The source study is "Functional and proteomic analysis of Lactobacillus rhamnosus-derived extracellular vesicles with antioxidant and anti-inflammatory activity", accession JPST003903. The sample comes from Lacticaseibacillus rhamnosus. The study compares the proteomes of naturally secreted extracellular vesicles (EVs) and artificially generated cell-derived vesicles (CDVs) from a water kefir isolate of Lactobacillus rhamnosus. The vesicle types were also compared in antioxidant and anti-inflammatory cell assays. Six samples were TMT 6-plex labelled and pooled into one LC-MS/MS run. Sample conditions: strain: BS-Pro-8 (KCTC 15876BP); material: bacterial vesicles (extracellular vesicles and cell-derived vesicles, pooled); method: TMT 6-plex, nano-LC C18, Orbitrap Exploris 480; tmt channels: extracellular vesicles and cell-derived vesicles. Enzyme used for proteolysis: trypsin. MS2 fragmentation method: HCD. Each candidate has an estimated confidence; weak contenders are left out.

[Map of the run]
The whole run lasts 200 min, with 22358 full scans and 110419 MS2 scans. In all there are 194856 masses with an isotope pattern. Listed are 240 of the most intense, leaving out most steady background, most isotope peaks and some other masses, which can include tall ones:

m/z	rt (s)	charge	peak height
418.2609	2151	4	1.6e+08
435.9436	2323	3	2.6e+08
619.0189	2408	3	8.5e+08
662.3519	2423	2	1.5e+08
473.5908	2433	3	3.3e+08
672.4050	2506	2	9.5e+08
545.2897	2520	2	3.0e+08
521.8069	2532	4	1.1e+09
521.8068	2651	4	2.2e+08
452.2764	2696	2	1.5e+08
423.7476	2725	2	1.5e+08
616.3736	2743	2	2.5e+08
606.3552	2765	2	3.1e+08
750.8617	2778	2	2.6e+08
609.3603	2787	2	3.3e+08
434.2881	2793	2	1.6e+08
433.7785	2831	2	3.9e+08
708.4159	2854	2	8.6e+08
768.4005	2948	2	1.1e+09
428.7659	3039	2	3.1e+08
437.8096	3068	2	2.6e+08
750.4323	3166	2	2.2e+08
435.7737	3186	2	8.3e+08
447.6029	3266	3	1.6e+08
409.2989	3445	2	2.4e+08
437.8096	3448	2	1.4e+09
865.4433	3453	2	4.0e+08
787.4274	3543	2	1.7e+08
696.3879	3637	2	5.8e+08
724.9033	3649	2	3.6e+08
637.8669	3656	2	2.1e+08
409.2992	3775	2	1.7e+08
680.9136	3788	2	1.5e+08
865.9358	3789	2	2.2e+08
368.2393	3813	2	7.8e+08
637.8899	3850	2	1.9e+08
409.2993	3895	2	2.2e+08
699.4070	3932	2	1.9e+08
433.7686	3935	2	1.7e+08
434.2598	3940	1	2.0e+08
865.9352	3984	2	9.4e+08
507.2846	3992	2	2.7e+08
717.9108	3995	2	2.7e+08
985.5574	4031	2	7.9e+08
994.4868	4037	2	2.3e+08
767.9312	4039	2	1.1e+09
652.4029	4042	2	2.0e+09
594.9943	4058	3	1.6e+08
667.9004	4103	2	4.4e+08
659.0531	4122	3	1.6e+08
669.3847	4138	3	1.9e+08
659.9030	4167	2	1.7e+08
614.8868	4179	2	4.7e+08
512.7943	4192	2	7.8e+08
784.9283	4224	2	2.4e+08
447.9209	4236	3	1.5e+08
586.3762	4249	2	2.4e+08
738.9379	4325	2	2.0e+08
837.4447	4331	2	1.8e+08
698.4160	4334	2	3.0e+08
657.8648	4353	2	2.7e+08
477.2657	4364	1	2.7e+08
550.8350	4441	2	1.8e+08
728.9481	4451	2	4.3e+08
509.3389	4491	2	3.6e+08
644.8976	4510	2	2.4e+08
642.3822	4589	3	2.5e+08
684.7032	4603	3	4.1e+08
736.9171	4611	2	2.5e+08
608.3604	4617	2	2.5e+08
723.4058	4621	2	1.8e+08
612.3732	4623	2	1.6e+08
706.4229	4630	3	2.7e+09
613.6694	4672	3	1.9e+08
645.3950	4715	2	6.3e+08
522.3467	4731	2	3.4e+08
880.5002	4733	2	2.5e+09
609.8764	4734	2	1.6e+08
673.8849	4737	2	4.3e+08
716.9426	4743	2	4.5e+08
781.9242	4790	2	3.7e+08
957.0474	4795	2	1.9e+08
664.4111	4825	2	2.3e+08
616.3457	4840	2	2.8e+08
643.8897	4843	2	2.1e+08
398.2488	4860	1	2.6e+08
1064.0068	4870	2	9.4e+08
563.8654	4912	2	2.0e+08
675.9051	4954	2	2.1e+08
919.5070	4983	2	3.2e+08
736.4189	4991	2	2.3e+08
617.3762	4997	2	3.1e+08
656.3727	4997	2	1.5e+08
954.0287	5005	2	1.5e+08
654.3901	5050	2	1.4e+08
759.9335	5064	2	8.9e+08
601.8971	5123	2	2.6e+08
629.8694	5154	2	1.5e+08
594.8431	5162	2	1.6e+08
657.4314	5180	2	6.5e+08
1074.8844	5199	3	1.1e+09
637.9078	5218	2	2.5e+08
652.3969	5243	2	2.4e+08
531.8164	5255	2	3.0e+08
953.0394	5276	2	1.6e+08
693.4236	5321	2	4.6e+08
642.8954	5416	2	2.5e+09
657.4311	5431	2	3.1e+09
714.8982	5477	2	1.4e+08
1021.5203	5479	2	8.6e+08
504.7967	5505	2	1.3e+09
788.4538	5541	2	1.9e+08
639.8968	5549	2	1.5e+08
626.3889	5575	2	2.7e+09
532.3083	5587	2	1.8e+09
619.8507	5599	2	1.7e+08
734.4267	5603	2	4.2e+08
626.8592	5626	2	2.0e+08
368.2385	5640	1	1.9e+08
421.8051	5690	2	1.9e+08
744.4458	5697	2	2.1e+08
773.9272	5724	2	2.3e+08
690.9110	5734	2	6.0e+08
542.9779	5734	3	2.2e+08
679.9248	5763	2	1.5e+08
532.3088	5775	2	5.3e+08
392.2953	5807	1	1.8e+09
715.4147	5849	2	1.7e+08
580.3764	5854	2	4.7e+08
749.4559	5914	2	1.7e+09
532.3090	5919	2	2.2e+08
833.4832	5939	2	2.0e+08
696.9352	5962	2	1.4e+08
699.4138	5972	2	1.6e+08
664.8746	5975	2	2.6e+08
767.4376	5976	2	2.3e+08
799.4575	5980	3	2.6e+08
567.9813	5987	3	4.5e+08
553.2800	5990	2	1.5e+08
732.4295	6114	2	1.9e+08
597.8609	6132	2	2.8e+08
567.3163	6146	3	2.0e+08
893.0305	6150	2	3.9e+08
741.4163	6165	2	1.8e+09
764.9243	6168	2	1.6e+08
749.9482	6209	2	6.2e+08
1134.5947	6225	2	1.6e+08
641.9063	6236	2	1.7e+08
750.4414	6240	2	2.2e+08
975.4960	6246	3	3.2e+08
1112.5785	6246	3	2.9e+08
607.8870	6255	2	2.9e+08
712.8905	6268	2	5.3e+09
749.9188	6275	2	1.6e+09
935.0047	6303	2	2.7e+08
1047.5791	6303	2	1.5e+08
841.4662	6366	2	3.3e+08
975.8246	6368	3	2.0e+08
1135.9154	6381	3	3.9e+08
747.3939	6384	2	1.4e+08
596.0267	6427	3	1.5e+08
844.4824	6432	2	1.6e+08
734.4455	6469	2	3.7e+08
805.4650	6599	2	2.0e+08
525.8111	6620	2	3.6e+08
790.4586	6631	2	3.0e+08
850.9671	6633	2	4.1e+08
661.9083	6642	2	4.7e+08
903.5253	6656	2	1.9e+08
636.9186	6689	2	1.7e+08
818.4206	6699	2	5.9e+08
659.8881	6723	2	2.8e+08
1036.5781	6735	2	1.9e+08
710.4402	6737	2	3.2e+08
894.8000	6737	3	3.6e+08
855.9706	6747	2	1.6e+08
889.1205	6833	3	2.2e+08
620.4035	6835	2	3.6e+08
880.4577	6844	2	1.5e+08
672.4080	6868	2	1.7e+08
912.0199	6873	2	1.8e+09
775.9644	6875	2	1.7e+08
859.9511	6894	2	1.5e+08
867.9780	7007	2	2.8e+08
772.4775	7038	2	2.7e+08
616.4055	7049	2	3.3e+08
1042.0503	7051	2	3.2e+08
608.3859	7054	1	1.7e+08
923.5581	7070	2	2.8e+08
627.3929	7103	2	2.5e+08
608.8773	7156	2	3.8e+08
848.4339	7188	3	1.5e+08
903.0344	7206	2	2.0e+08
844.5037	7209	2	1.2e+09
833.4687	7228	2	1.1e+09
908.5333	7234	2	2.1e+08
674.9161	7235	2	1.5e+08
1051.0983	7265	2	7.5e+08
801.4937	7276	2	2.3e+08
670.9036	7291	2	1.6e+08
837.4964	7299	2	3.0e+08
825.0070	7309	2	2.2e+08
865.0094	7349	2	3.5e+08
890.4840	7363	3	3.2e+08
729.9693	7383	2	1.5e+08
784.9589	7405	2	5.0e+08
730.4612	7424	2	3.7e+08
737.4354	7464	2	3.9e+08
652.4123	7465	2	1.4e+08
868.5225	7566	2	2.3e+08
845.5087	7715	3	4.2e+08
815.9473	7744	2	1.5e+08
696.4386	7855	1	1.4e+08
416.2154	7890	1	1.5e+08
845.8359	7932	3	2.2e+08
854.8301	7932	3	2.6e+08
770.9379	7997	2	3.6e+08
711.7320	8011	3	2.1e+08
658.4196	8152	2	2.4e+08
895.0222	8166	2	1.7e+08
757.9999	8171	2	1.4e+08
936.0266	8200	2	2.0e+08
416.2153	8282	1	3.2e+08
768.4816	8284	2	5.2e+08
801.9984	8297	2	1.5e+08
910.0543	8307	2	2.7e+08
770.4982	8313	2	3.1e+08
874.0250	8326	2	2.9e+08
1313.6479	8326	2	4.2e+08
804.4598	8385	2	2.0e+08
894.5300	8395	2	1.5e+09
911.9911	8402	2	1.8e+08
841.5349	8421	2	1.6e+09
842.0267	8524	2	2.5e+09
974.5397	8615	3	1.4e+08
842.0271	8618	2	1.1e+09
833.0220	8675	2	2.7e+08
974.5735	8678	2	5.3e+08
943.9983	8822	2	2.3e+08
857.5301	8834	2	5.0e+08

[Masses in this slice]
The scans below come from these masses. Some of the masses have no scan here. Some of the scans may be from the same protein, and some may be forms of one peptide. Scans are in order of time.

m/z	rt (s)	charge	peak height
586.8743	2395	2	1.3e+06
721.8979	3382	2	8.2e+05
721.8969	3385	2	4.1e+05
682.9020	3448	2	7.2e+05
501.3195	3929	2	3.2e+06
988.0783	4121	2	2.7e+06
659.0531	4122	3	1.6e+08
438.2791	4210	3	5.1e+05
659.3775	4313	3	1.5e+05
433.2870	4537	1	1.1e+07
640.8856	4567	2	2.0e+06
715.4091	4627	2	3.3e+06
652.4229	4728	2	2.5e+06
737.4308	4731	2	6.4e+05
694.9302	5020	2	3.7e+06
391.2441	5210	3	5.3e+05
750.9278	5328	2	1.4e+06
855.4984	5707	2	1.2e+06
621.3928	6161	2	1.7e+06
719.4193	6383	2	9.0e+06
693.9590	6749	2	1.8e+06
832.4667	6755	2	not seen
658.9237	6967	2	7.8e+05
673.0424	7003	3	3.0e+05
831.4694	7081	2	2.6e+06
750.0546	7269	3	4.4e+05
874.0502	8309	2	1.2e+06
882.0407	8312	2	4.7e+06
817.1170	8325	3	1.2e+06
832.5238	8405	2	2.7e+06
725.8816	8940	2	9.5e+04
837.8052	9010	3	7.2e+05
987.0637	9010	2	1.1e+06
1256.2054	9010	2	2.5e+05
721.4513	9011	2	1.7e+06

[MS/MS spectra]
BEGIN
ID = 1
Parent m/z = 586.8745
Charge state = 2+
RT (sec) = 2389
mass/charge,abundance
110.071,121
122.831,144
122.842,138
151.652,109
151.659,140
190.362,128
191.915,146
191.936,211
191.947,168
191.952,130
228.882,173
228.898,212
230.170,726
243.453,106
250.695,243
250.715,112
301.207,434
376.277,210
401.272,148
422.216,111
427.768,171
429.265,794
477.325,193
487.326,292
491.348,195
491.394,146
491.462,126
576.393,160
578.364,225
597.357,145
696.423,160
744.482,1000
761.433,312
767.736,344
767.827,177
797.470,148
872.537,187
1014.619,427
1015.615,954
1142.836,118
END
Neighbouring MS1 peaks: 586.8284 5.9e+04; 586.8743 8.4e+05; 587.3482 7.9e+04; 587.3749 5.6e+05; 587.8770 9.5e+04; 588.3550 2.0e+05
Best match: (tmt)-AQPAVTK(tmt)
Est. probability: 0.98
Other contenders: none in contention
Peak identities: tag ion at 230.170, b1 at 301.207, y1 at 376.277, a2 at 401.272, y6-18^2 at 427.768, b2 at 429.265, y2 at 477.325, y3 at 576.393, p-17^2 at 578.364, b4 at 597.357, b5 at 696.423, y5 at 744.482, b6 at 797.470, y6 at 872.537

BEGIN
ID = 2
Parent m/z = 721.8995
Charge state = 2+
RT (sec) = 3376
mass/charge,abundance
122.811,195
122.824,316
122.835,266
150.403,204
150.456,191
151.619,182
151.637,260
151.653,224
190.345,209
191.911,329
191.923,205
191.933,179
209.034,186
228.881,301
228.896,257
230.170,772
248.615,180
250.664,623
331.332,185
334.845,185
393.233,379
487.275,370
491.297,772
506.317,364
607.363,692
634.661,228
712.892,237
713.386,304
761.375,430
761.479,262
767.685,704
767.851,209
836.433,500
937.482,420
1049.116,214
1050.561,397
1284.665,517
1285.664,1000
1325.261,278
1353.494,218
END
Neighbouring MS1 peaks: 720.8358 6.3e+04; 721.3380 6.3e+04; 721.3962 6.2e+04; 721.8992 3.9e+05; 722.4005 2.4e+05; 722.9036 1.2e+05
Best match: (tmt)-YLTNDSSGK(tmt)
Est. probability: 0.99
Other contenders: none in contention
Peak identities: tag ion at 230.170, b1 at 393.233, b2 at 506.317, b3 at 607.363, p-18^2 at 712.892, p-17^2 at 713.386, b5 at 836.433, y7 at 937.482, y8 at 1050.561

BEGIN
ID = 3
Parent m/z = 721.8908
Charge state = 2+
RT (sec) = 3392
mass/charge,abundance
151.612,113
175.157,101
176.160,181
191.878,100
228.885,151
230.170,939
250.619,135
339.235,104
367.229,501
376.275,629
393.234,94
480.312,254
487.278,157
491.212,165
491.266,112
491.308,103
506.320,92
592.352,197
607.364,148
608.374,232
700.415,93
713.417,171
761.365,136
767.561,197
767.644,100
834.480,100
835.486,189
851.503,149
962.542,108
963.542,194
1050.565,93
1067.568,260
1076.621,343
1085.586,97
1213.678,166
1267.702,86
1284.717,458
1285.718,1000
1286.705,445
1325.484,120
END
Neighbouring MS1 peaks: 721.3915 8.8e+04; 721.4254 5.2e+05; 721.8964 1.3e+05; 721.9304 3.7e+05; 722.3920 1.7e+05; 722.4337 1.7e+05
The same precursor as scan 2 and at about the same time. The peaks in common include scan 2's b1, b2, b3 and y8.
Best match: (tmt)-YLTNDSSGK(tmt)
Est. probability: 0.90
Other contenders: none in contention
Peak identities: tag ion at 230.170, y1 at 376.275, b1 at 393.234, b2 at 506.320, b3 at 607.364, y8 at 1050.565

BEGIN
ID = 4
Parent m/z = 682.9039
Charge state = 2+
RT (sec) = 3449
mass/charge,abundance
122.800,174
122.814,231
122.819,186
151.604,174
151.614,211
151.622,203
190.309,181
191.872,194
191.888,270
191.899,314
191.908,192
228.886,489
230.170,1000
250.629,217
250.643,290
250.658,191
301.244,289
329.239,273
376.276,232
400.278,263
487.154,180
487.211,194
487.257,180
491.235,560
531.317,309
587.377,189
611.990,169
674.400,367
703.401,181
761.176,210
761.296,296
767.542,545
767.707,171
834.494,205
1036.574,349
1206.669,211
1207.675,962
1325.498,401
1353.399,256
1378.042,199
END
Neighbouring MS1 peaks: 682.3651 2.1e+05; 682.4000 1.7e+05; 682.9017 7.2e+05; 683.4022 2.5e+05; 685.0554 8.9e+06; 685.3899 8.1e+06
Best match: (tmt)-VAMTASAQK(tmt)
Est. probability: 0.99
Other contenders: none in contention
Peak identities: tag ion at 230.170, a1 at 301.244, b1 at 329.239, y1 at 376.276, b2 at 400.278, b3 at 531.317, p-17^2 at 674.400, b5 at 703.401, y6 at 834.494, y8 at 1036.574

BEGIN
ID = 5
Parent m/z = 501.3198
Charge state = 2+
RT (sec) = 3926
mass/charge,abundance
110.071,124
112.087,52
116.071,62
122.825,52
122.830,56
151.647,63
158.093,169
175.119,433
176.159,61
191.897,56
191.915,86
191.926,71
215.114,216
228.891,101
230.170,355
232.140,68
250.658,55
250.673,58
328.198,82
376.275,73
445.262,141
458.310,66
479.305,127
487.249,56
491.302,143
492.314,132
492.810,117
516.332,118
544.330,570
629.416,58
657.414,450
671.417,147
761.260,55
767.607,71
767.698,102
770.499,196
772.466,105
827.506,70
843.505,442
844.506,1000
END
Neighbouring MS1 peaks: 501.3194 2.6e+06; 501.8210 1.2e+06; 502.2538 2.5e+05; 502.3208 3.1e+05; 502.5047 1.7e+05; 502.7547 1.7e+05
Best match: (tmt)-TNVILGR
Est. probability: 0.99
Other contenders: none in contention
Peak identities: imm(R-17) at 112.087, y1-17 at 158.093, y1 at 175.119, y2-17 at 215.114, tag ion at 230.170, y2 at 232.140, y3-17 at 328.198, b2 at 445.262, y4 at 458.310, p-18^2 at 492.314, p-17^2 at 492.810, a3 at 516.332, b3 at 544.330, a4 at 629.416, b4 at 657.414, y6 at 671.417, b5 at 770.499

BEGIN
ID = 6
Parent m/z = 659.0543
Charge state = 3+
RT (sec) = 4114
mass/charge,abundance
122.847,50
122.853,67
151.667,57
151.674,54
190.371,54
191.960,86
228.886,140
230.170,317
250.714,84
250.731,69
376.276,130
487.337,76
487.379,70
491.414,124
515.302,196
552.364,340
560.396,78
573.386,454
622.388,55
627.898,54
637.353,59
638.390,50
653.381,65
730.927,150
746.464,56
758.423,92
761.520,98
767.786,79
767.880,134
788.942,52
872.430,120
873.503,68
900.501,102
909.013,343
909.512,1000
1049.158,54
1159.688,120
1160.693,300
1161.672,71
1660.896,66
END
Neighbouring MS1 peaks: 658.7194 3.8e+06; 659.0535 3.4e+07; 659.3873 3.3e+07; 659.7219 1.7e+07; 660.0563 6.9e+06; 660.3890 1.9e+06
Best match: (tmt)-GIDNAGDK(tmt)LQEK(tmt)
Est. probability: 0.90
Other contenders: none in contention
Peak identities: tag ion at 230.170, y1 at 376.276, b3 at 515.302, y5^2 at 552.364, y7^2 at 638.390, p-17^3 at 653.381, y9^2 at 730.927, y4 at 746.464, b7 at 872.430

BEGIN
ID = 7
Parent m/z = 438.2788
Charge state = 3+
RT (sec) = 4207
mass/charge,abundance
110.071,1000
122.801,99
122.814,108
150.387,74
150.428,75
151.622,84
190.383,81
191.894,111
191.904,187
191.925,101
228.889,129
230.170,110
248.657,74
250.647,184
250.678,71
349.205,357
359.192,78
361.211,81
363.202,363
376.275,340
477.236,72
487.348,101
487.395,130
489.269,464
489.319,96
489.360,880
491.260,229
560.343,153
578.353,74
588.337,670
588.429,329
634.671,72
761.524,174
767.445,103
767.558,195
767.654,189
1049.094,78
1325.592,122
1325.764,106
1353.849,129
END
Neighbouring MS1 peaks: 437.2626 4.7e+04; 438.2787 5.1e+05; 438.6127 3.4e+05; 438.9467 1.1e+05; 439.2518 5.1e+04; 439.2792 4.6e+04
Best match: (tmt)-MQVHVLK(tmt)
Est. probability: 0.95
Other contenders: none in contention
Peak identities: imm(H) at 110.071, tag ion at 230.170, b1 at 361.211, b4^2 at 363.202, y1 at 376.275, b2 at 489.269, y2 at 489.360, a3 at 560.343, b3 at 588.337, y3 at 588.429

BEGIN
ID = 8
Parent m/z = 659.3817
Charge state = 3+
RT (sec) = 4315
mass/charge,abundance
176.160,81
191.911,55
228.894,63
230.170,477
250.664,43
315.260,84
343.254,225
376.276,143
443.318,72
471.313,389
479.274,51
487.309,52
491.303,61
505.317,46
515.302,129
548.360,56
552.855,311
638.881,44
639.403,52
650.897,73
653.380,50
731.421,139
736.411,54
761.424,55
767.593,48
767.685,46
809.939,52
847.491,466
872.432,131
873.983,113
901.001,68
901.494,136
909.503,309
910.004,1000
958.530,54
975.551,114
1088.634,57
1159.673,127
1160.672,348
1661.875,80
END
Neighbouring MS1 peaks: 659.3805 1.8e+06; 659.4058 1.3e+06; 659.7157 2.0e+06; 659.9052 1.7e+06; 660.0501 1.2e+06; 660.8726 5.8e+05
Relative to scan 6, the neutral mass is about 0.98 Da heavier. Shared peaks include scan 6's b3, b7 and y1. Shifted by that mass, divided by the ion's charge: that scan's y5^2 to 552.855, y7^2 to 638.881, y9^2 to 731.421.
Best match: (tmt)-GIDNAGDK(tmt)LQ(deam)EK(tmt)
Est. probability: 0.80
Other contenders: none in contention
Peak identities: tag ion at 230.170, y1 at 376.276, a3 at 487.309, y2 at 505.317, b3 at 515.302, y5^2 at 552.855, y7^2 at 638.881, p-18^3 at 653.380, y9^2 at 731.421, b10^2 at 736.411, b7 at 872.432

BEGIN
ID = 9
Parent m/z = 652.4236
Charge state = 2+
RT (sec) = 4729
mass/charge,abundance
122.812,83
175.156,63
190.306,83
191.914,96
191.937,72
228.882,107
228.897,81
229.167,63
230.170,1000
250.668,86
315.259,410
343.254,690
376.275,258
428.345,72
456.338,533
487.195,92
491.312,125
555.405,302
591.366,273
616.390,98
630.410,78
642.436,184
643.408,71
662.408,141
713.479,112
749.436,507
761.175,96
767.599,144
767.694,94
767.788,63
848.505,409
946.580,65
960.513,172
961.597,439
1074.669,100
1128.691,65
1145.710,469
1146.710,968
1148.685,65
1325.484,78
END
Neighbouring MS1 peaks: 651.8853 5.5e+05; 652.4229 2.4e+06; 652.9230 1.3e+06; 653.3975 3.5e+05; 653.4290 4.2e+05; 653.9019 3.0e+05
Best match: (tmt)-IIVSAGGTK(tmt)
Est. probability: 0.99
Other contenders: none in contention
Peak identities: tag ion at 230.170, a1 at 315.259, b1 at 343.254, y1 at 376.275, a2 at 428.345, b2 at 456.338, b3 at 555.405, y4 at 591.366, b4 at 642.436, y5 at 662.408, b5 at 713.479, y6 at 749.436, y7 at 848.505

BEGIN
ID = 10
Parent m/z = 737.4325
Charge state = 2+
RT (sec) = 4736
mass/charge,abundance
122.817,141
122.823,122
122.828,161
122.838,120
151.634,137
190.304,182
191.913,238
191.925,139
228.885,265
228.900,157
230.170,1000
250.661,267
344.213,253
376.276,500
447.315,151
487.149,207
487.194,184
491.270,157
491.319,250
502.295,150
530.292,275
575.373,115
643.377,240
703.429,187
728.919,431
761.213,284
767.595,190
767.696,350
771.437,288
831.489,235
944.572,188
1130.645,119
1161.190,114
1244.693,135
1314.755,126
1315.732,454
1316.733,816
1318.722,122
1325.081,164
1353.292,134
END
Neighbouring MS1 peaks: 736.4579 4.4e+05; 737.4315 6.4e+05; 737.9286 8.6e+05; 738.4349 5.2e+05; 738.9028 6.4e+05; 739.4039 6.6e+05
Best match: (tmt)-NWLQQQAK(tmt)
Est. probability: 0.99
Other contenders: none in contention
Peak identities: tag ion at 230.170, b1 at 344.213, y1 at 376.276, y2 at 447.315, a2 at 502.295, b2 at 530.292, y3 at 575.373, b3 at 643.377, y4 at 703.429, p-17^2 at 728.919, b4 at 771.437, y5 at 831.489, y6 at 944.572, y7 at 1130.645

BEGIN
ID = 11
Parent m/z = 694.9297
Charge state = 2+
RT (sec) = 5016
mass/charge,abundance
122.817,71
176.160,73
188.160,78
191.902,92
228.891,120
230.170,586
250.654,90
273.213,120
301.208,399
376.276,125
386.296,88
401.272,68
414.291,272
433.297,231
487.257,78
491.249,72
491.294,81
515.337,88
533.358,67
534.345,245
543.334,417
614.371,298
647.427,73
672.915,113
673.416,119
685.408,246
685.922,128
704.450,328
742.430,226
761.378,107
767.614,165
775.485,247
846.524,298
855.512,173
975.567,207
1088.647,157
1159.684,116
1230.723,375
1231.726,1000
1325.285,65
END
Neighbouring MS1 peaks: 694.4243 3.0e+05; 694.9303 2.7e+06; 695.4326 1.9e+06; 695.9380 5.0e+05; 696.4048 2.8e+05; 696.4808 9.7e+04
Best match: (tmt)-AIEAAGLTGK(tmt)
Est. probability: 0.99
Other contenders: none in contention
Peak identities: tag ion at 230.170, a1 at 273.213, b1 at 301.208, y1 at 376.276, a2 at 386.296, b2 at 414.291, y2 at 433.297, a3 at 515.337, y3 at 534.345, b3 at 543.334, b4 at 614.371, y4 at 647.427, b5 at 685.408, p-18^2 at 685.922, y5 at 704.450, b6 at 742.430, y6 at 775.485, y7 at 846.524, b7 at 855.512, y8 at 975.567, y9 at 1088.647

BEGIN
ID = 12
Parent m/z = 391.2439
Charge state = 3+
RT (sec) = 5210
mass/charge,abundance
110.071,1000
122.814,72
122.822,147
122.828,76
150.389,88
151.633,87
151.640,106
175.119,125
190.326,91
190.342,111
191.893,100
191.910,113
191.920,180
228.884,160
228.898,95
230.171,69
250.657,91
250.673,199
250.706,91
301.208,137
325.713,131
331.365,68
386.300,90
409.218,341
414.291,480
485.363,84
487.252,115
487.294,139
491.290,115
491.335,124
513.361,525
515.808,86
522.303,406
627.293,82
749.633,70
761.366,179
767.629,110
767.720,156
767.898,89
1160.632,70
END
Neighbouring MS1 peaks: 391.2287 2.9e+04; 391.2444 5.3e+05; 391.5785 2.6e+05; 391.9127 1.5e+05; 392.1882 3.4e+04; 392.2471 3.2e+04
Best match: (tmt)-AIVHLFSR
Est. probability: 0.85
Other contenders: none in contention
Peak identities: imm(H) at 110.071, y1 at 175.119, tag ion at 230.171, b1 at 301.208, b4^2 at 325.713, a2 at 386.300, y3 at 409.218, b2 at 414.291, a3 at 485.363, b3 at 513.361, y4 at 522.303

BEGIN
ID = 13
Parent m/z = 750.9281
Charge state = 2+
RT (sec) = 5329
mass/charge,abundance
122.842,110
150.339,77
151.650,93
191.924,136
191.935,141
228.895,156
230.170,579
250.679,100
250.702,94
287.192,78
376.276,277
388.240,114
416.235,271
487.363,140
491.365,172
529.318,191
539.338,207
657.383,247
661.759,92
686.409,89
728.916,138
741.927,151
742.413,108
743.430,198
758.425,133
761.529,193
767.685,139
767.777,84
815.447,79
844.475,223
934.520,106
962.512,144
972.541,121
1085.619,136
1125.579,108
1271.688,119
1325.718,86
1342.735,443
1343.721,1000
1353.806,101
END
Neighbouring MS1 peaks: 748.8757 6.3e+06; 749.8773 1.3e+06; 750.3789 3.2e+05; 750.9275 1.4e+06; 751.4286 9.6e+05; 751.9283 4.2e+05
Best match: (tmt)-GELQTGFYK(tmt)
Est. probability: 0.99
Other contenders: none in contention
Peak identities: tag ion at 230.170, b1 at 287.192, y1 at 376.276, a2 at 388.240, b2 at 416.235, b3 at 529.318, y2 at 539.338, b4 at 657.383, y3 at 686.409, p-18^2 at 741.927, p-17^2 at 742.413, y4 at 743.430, b5 at 758.425, b6 at 815.447, y5 at 844.475, a7 at 934.520, b7 at 962.512, y6 at 972.541, y7 at 1085.619, b8 at 1125.579

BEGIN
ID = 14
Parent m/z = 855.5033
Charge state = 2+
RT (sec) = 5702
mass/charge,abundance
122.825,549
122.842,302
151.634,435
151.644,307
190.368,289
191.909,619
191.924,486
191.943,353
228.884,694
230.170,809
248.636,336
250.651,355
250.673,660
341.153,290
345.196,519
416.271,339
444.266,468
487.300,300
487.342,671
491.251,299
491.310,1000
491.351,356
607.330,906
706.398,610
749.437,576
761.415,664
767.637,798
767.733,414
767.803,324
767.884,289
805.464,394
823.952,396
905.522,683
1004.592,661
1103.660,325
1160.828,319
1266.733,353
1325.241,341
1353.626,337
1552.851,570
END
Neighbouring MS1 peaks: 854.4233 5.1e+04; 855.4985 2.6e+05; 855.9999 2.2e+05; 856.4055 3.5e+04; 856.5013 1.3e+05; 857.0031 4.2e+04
Best match: (tmt)-DVYVVGVTNTGK(tmt)
Est. probability: 0.90
Other contenders: none in contention
Peak identities: tag ion at 230.170, b1 at 345.196, a2 at 416.271, b2 at 444.266, b3 at 607.330, b4 at 706.398, y5 at 749.437, b5 at 805.464, y7 at 905.522, y8 at 1004.592, y9 at 1103.660, y10 at 1266.733

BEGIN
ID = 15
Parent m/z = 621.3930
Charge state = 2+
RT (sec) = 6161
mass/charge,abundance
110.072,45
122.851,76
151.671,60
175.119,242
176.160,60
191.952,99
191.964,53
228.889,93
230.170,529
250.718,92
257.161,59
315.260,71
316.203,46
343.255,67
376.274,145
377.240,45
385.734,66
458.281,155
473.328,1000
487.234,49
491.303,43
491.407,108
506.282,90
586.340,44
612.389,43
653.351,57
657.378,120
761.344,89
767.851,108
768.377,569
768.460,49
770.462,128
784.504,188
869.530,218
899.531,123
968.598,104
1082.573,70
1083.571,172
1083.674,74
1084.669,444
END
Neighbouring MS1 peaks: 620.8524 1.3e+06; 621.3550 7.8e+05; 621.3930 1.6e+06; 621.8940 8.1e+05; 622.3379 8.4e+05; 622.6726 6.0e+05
Best match: (tmt)-IDQAIVVVR
Est. probability: 0.99
Other contenders: none in contention
Peak identities: y1 at 175.119, tag ion at 230.170, y2-17 at 257.161, a1 at 315.260, b1 at 343.255, b2 at 458.281, b3 at 586.340, p-18^2 at 612.389, b4 at 657.378, b5 at 770.462, y7 at 784.504, b6 at 869.530, y8 at 899.531, b7 at 968.598

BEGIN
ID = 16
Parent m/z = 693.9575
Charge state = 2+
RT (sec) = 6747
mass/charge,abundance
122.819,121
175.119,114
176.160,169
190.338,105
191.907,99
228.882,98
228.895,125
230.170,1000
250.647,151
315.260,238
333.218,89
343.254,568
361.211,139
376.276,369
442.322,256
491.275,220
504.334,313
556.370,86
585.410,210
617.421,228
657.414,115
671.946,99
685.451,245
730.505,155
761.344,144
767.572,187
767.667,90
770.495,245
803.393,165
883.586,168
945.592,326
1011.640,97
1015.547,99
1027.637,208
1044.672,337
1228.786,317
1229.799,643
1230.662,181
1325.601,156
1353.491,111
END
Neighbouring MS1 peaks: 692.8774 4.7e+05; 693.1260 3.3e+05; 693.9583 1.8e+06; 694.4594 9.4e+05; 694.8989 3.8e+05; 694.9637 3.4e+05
Best match: (tmt)-IVNTLIQK(tmt)
Est. probability: 0.99
Other contenders: none in contention
Peak identities: tag ion at 230.170, a1 at 315.260, b1 at 343.254, y1 at 376.276, b2 at 442.322, y2 at 504.334, b3 at 556.370, y3 at 617.421, b4 at 657.414, p-17^2 at 685.451, y4 at 730.505, b5 at 770.495, b6 at 883.586, y6 at 945.592, b7 at 1011.640, y7-17 at 1027.637, y7 at 1044.672

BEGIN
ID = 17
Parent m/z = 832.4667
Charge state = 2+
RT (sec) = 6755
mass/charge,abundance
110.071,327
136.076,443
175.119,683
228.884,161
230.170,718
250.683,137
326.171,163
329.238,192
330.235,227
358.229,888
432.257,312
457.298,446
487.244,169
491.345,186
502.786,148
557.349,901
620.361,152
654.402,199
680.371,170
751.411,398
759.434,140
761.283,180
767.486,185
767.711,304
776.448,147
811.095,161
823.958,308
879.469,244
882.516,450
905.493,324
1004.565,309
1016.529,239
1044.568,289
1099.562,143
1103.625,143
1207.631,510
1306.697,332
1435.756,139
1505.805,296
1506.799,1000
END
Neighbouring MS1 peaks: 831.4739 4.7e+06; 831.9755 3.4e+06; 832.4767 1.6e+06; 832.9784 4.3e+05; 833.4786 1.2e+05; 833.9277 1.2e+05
Best match: (tmt)-QVYGVEVVESAVR
Est. probability: 0.99
Other contenders: none in contention
Peak identities: imm(Y) at 136.076, y1 at 175.119, tag ion at 230.170, a1 at 330.235, b1 at 358.229, y4 at 432.257, b2 at 457.298, b3 at 620.361, y7 at 759.434, b5 at 776.448, p-17^2 at 823.958, b6 at 905.493, b7 at 1004.565, y10 at 1044.568, b8 at 1103.625, y11 at 1207.631, y12 at 1306.697

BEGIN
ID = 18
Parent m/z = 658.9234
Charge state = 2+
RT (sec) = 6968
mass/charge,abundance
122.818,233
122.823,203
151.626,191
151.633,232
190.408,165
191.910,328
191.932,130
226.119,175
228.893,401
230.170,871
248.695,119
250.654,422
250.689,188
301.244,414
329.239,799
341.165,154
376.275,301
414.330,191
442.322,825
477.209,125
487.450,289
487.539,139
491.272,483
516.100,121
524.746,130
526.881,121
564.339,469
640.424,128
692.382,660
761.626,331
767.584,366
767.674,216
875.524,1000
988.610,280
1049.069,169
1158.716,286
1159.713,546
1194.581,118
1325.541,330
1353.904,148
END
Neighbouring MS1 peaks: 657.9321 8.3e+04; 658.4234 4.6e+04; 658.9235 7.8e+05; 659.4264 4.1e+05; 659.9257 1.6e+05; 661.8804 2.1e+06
Best match: (tmt)-VLPTIGMK(tmt)
Est. probability: 0.65
Other contenders: none in contention
Peak identities: tag ion at 230.170, a1 at 301.244, b1 at 329.239, y1 at 376.275, a2 at 414.330, b2 at 442.322, y3 at 564.339, b4 at 640.424, y6 at 875.524, y7 at 988.610

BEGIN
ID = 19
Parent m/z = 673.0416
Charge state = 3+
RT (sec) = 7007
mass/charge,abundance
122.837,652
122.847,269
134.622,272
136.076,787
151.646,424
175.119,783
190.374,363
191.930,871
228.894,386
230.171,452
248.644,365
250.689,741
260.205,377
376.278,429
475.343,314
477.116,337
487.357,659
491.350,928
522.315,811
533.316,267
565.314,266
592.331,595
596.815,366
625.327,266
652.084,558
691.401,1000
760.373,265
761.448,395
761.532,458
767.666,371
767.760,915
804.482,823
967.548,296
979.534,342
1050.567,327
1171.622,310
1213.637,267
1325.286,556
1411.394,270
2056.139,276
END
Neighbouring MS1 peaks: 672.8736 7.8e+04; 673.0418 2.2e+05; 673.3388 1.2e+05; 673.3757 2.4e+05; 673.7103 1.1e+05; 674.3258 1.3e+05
Best match: (tmt)-QSFVIYADTQLPLHR
Est. probability: 0.99
Other contenders: none in contention
Peak identities: imm(Y) at 136.076, y1 at 175.119, tag ion at 230.171, y4 at 522.315, b3 at 592.331, b4 at 691.401, b5 at 804.482, b6 at 967.548, y8 at 979.534, y9 at 1050.567, y10 at 1213.637

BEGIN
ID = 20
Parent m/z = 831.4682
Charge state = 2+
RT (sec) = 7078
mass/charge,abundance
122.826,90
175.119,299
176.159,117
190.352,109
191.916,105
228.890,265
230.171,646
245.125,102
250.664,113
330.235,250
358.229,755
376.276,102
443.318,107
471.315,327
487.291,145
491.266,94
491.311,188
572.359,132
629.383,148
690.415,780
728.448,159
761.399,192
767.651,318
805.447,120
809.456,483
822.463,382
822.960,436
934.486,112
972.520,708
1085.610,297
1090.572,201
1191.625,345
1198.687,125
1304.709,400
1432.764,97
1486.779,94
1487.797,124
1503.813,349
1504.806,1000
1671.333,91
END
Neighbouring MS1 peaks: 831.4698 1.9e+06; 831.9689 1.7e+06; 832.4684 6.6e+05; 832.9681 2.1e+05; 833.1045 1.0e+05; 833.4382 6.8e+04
Best match: (tmt)-QLTGVEDLITTSR
Est. probability: 0.99
Other contenders: none in contention
Peak identities: y1 at 175.119, tag ion at 230.171, y2-17 at 245.125, a1 at 330.235, b1 at 358.229, a2 at 443.318, b2 at 471.315, b3 at 572.359, b4 at 629.383, y6 at 690.415, b5 at 728.448, y7 at 805.447, p-18^2 at 822.463, p-17^2 at 822.960, y8 at 934.486, b7 at 972.520, b8 at 1085.610, y10 at 1090.572, y11 at 1191.625, b9 at 1198.687, y12 at 1304.709

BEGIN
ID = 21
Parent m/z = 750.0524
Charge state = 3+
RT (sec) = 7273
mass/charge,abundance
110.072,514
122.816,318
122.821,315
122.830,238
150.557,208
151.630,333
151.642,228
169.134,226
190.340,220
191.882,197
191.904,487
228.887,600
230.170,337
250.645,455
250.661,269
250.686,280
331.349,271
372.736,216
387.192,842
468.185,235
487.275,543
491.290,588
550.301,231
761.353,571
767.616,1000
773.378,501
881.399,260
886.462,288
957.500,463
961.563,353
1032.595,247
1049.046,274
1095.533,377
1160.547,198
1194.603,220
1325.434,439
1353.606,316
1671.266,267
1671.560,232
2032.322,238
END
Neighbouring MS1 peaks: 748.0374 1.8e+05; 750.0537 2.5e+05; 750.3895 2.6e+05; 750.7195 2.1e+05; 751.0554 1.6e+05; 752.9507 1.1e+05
Best match: (tmt)-HYNEIAPVTLTDDDFLR
Est. probability: 0.90
Other contenders: none in contention
Peak identities: imm(H) at 110.072, tag ion at 230.170, b4^2 at 387.192, y4 at 550.301, b4 at 773.378, y7 at 881.399, b5 at 886.462, b6 at 957.500, y9 at 1095.533, y10 at 1194.603

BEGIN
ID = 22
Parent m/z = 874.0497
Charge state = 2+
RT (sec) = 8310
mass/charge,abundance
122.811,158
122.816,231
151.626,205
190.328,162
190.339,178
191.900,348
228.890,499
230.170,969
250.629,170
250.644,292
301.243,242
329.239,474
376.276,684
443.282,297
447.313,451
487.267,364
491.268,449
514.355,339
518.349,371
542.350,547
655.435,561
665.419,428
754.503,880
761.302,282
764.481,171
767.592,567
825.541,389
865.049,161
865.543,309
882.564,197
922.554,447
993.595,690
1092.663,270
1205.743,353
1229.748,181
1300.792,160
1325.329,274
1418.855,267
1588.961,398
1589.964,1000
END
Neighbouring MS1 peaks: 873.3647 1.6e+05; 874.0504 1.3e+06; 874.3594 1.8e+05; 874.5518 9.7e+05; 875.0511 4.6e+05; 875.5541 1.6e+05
Best match: (tmt)-VGGVLVAGTVFAAK(tmt)
Est. probability: 0.99
Other contenders: none in contention
Peak identities: tag ion at 230.170, a1 at 301.243, b1 at 329.239, y1 at 376.276, b3 at 443.282, y2 at 447.313, a4 at 514.355, y3 at 518.349, b4 at 542.350, b5 at 655.435, y4 at 665.419, b6 at 754.503, y5 at 764.481, b7 at 825.541, p-18^2 at 865.049, y6 at 865.543, b8 at 882.564, y7 at 922.554, y8 at 993.595, y9 at 1092.663, y10 at 1205.743, b11 at 1229.748, b12 at 1300.792, y13 at 1418.855

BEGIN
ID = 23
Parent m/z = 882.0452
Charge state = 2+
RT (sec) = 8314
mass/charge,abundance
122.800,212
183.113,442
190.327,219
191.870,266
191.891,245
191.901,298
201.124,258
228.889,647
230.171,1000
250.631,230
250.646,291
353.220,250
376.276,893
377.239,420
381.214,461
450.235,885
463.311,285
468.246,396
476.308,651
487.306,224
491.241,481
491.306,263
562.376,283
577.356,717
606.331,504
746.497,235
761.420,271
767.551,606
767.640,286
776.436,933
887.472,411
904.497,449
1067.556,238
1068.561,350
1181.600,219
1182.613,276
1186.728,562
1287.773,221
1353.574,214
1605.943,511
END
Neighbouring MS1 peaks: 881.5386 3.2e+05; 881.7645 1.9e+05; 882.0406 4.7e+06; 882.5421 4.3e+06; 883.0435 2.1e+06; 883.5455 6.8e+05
Best match: (tmt)-FVTPETLAIVSK(tmt)
Est. probability: 0.99
Other contenders: none in contention
Peak identities: tag ion at 230.171, y1 at 376.276, b1 at 377.239, y2 at 463.311, b2 at 476.308, y3 at 562.376, b3 at 577.356, y5 at 746.497, b6 at 904.497, y9 at 1186.728, y10 at 1287.773

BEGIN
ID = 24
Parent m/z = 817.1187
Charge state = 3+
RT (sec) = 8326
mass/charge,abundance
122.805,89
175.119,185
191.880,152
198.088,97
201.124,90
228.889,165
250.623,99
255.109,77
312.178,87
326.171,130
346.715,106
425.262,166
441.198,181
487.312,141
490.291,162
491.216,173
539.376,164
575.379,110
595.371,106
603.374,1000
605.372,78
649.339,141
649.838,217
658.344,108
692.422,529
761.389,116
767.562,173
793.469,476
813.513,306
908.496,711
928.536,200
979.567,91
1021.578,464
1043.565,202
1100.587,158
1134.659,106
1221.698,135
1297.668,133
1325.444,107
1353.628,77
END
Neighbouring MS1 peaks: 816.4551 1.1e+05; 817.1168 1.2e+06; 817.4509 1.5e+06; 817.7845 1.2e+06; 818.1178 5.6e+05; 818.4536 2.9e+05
Best match: (tmt)-IM(ox)IPLDDGQSLIDTPGIIHR
Est. probability: 0.99
Other contenders: none in contention
Peak identities: y1 at 175.119, int(SL) at 201.124, y2 at 312.178, int(PLD) at 326.171, y6^2 at 346.715, y3 at 425.262, int(PLDD) at 441.198, b2 at 490.291, b3-64 at 539.376, a3 at 575.379, y5 at 595.371, b3 at 603.374, y6 at 692.422, y7 at 793.469, b5 at 813.513, y8 at 908.496, b6 at 928.536, b7-64 at 979.567, y9 at 1021.578, b7 at 1043.565, b8 at 1100.587, y10 at 1134.659, y11 at 1221.698, b10-18 at 1297.668

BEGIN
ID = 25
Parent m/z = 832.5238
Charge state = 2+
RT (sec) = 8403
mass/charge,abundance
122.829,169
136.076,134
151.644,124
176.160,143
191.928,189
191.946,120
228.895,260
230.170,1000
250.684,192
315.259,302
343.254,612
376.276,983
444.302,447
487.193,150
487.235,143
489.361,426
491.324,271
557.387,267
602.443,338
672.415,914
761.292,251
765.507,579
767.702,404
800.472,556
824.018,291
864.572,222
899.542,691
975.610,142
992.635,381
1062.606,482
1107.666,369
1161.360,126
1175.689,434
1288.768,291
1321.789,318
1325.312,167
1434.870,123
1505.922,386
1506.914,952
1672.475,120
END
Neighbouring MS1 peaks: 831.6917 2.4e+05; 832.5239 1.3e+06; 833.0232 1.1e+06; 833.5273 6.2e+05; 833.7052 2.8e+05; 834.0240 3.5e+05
Best match: (tmt)-LTLDQVYLIK(tmt)
Est. probability: 0.99
Other contenders: none in contention
Peak identities: imm(Y) at 136.076, tag ion at 230.170, a1 at 315.259, b1 at 343.254, y1 at 376.276, b2 at 444.302, y2 at 489.361, b3 at 557.387, y3 at 602.443, b4 at 672.415, y4 at 765.507, b5 at 800.472, p-17^2 at 824.018, y5 at 864.572, b6 at 899.542, y6-17 at 975.610, y6 at 992.635, b7 at 1062.606, y7 at 1107.666, b8 at 1175.689, b9 at 1288.768, y9 at 1321.789

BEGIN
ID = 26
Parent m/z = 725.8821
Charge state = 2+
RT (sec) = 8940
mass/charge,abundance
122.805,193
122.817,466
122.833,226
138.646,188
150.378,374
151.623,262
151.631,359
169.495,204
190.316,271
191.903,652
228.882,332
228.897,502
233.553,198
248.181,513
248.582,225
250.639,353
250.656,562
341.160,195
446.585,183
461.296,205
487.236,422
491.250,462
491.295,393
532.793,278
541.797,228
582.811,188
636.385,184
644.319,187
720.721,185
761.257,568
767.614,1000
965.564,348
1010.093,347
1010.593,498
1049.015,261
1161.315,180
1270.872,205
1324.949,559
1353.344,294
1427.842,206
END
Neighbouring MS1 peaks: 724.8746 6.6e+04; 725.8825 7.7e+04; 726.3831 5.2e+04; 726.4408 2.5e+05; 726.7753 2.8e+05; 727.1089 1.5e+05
Best match: unidentified

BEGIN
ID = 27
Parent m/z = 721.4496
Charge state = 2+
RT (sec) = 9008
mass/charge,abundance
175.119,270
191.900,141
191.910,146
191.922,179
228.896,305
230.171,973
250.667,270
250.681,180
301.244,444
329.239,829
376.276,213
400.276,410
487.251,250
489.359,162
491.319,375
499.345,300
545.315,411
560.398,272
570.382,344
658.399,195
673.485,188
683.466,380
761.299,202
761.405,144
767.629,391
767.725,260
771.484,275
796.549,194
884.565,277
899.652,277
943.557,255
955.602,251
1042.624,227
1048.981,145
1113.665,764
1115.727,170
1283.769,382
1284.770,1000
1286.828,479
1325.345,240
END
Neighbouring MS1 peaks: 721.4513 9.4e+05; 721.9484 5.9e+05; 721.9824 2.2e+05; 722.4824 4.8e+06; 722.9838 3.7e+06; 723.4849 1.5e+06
Best match: (tmt)-VAVALIEQLTR
Est. probability: 0.99
Other contenders: none in contention
Peak identities: y1 at 175.119, tag ion at 230.171, a1 at 301.244, b1 at 329.239, b2 at 400.276, b3 at 499.345, b4 at 570.382, b5 at 683.466, b6 at 796.549, y8 at 943.557, y9 at 1042.624, y10 at 1113.665

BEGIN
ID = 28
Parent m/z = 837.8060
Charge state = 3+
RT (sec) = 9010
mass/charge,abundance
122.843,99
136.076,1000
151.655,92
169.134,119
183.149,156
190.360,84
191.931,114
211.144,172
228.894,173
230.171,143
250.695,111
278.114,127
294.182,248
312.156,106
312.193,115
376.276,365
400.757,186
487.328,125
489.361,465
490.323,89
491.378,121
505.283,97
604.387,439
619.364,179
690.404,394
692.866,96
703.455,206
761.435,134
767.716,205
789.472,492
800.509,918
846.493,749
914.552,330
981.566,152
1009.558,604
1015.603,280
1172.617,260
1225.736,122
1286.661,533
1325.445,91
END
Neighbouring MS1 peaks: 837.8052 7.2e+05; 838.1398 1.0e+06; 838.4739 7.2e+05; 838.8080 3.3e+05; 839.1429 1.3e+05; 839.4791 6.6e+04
Best match: (tmt)-FIEAVGYYNPLTNPVDLK(tmt)
Est. probability: 0.99
Other contenders: none in contention
Peak identities: imm(Y) at 136.076, int(PL-28) at 183.149, int(PL) at 211.144, tag ion at 230.171, int(YN) at 278.114, y3-17^2 at 294.182, int(PVD) at 312.156, int(PLT) at 312.193, y1 at 376.276, y5^2 at 400.757, y2 at 489.361, b2 at 490.323, y3 at 604.387, b3 at 619.364, b4 at 690.404, y4 at 703.455, b5 at 789.472, y5 at 800.509, b6 at 846.493, y6 at 914.552, a7 at 981.566, b7 at 1009.558, y7 at 1015.603, b8 at 1172.617, y9 at 1225.736, b9 at 1286.661

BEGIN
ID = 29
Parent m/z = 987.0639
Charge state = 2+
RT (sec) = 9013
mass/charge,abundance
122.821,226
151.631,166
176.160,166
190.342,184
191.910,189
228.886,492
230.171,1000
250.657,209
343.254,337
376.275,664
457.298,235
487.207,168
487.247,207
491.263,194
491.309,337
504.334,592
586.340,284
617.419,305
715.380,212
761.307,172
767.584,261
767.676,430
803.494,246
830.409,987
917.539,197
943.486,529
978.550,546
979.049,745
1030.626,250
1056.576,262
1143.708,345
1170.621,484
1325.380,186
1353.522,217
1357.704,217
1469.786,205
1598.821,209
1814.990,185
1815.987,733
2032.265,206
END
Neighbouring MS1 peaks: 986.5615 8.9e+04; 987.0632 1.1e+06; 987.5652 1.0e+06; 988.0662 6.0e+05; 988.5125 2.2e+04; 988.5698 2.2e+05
Best match: (tmt)-LNEEDILNWLQK(tmt)
Est. probability: 0.99
Other contenders: none in contention
Peak identities: tag ion at 230.171, b1 at 343.254, y1 at 376.275, b2 at 457.298, int(EEDI) at 487.207, y2 at 504.334, b3 at 586.340, y3 at 617.419, b4 at 715.380, y4 at 803.494, b5 at 830.409, y5 at 917.539, b6 at 943.486, p-17^2 at 978.550, p-17^2 isotope at 979.049, y6 at 1030.626, b7 at 1056.576, y7 at 1143.708, b8 at 1170.621, b10 at 1469.786

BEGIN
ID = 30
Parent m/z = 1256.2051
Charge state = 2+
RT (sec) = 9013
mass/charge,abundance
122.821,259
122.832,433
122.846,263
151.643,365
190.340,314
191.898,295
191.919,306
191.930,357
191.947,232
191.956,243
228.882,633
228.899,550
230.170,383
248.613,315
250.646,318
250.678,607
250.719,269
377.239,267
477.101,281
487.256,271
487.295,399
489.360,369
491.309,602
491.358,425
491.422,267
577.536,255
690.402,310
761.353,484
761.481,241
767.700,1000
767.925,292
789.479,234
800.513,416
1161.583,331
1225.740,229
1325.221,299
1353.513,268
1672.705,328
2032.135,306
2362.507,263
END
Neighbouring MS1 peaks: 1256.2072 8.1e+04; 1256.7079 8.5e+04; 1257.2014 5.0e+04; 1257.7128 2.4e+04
The same neutral mass as scan 28, at another charge and at about the same time. Shared peaks include scan 28's b4, b5, y2, y5 and y9.
Best match: (tmt)-FIEAVGYYNPLTNPVDLK(tmt)
Est. probability: 0.90
Other contenders: none in contention
Peak identities: tag ion at 230.170, b1 at 377.239, y2 at 489.360, b4 at 690.402, a5 at 761.481, b5 at 789.479, y5 at 800.513, y9 at 1225.740

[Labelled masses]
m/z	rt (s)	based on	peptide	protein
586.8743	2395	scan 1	(tmt)-AQPAVTK(tmt)	rlmD
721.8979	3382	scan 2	(tmt)-YLTNDSSGK(tmt)	coaBC
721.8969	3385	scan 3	(tmt)-YLTNDSSGK(tmt)	coaBC
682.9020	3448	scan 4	(tmt)-VAMTASAQK(tmt)	coaBC
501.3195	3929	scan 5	(tmt)-TNVILGR	rlmD
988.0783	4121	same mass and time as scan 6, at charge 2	(tmt)-GIDNAGDK(tmt)LQEK(tmt)	Uncharacterized protein (A0A370MSW5)
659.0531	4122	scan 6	(tmt)-GIDNAGDK(tmt)LQEK(tmt)	Uncharacterized protein (A0A370MSW5)
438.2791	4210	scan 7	(tmt)-MQVHVLK(tmt)	rlmD
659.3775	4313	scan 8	(tmt)-GIDNAGDK(tmt)LQ(deam)EK(tmt) (uncertain)	Uncharacterized protein (A0A370MSW5), if the peptide is right
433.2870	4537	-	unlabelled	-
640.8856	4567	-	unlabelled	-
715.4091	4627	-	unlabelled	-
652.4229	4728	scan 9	(tmt)-IIVSAGGTK(tmt)	coaBC
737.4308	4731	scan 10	(tmt)-NWLQQQAK(tmt)	Ribosome biogenesis GTPase YqeH (A0AAP8J2I3)
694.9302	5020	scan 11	(tmt)-AIEAAGLTGK(tmt)	rlmD
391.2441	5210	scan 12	(tmt)-AIVHLFSR	IpaB/EvcA family protein (A0AB74I983)
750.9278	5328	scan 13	(tmt)-GELQTGFYK(tmt)	rlmD
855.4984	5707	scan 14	(tmt)-DVYVVGVTNTGK(tmt)	Ribosome biogenesis GTPase YqeH (A0AAP8J2I3)
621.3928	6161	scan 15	(tmt)-IDQAIVVVR	rlmD
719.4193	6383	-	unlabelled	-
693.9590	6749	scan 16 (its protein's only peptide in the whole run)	(tmt)-IVNTLIQK(tmt)	Helix-turn-helix transcriptional regulator (A0A853J5Y4) (rests on one peptide)
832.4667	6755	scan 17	(tmt)-QVYGVEVVESAVR	rlmD
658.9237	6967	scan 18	(tmt)-VLPTIGMK(tmt) (uncertain)	rlmD, if the peptide is right
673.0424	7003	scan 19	(tmt)-QSFVIYADTQLPLHR	Ribosome biogenesis GTPase YqeH (A0AAP8J2I3)
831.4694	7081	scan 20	(tmt)-QLTGVEDLITTSR	Ribosome biogenesis GTPase YqeH (A0AAP8J2I3)
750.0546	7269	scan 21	(tmt)-HYNEIAPVTLTDDDFLR	Ribosome biogenesis GTPase YqeH (A0AAP8J2I3)
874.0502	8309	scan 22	(tmt)-VGGVLVAGTVFAAK(tmt)	Uncharacterized protein (A0A370MSW5)
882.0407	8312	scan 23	(tmt)-FVTPETLAIVSK(tmt)	coaBC
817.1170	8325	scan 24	(tmt)-IM(ox)IPLDDGQSLIDTPGIIHR	Ribosome biogenesis GTPase YqeH (A0AAP8J2I3)
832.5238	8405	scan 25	(tmt)-LTLDQVYLIK(tmt)	IpaB/EvcA family protein (A0AB74I983)
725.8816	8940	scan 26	unlabelled	-
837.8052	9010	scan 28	(tmt)-FIEAVGYYNPLTNPVDLK(tmt)	rpsP
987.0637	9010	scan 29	(tmt)-LNEEDILNWLQK(tmt)	rpsP
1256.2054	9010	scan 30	(tmt)-FIEAVGYYNPLTNPVDLK(tmt)	rpsP
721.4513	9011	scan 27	(tmt)-VAVALIEQLTR	coaBC

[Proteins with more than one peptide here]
- Scans 1, 5, 7, 11, 13, 15 and 17: 7 peptides of 23S rRNA (Uracil(1939)-C(5))-methyltransferase RlmD (rlmD, A0A508YW49). These scans cover residues 2-8, 45-51, 141-149, 168-176, 250-256, 298-307 and 330-342 of its 453 residues. Scan 18 may belong here too.
- Scans 2, 3, 4, 9, 23 and 27: 5 peptides of Coenzyme A biosynthesis bifunctional protein CoaBC (coaBC, A0A508Z790). These scans cover residues 35-55, 188-196, 204-212 and 382-392 of its 399 residues.
- Scans 6 and 22: 2 peptides of Uncharacterized protein (CYJ91_04100, A0A370MSW5). These scans cover residues 18-43 of its 46 residues. Scan 8 may belong here too.
- Scans 10, 14, 19, 20, 21 and 24: 6 peptides of Ribosome biogenesis GTPase YqeH (CYJ91_00790, A0AAP8J2I3). These scans cover residues 54-70, 129-136, 171-182, 192-204, 213-232 and 282-296 of its 374 residues.
- Scans 12 and 25: 2 peptides of IpaB/EvcA family protein (E6L36_01675, A0AB74I983). These scans cover residues 198-205 and 237-246 of its 308 residues.
- Scans 28, 29 and 30: 2 peptides of Small ribosomal subunit protein bS16 (rpsP, A0A0D6UCL0). These scans cover residues 33-62 of its 91 residues.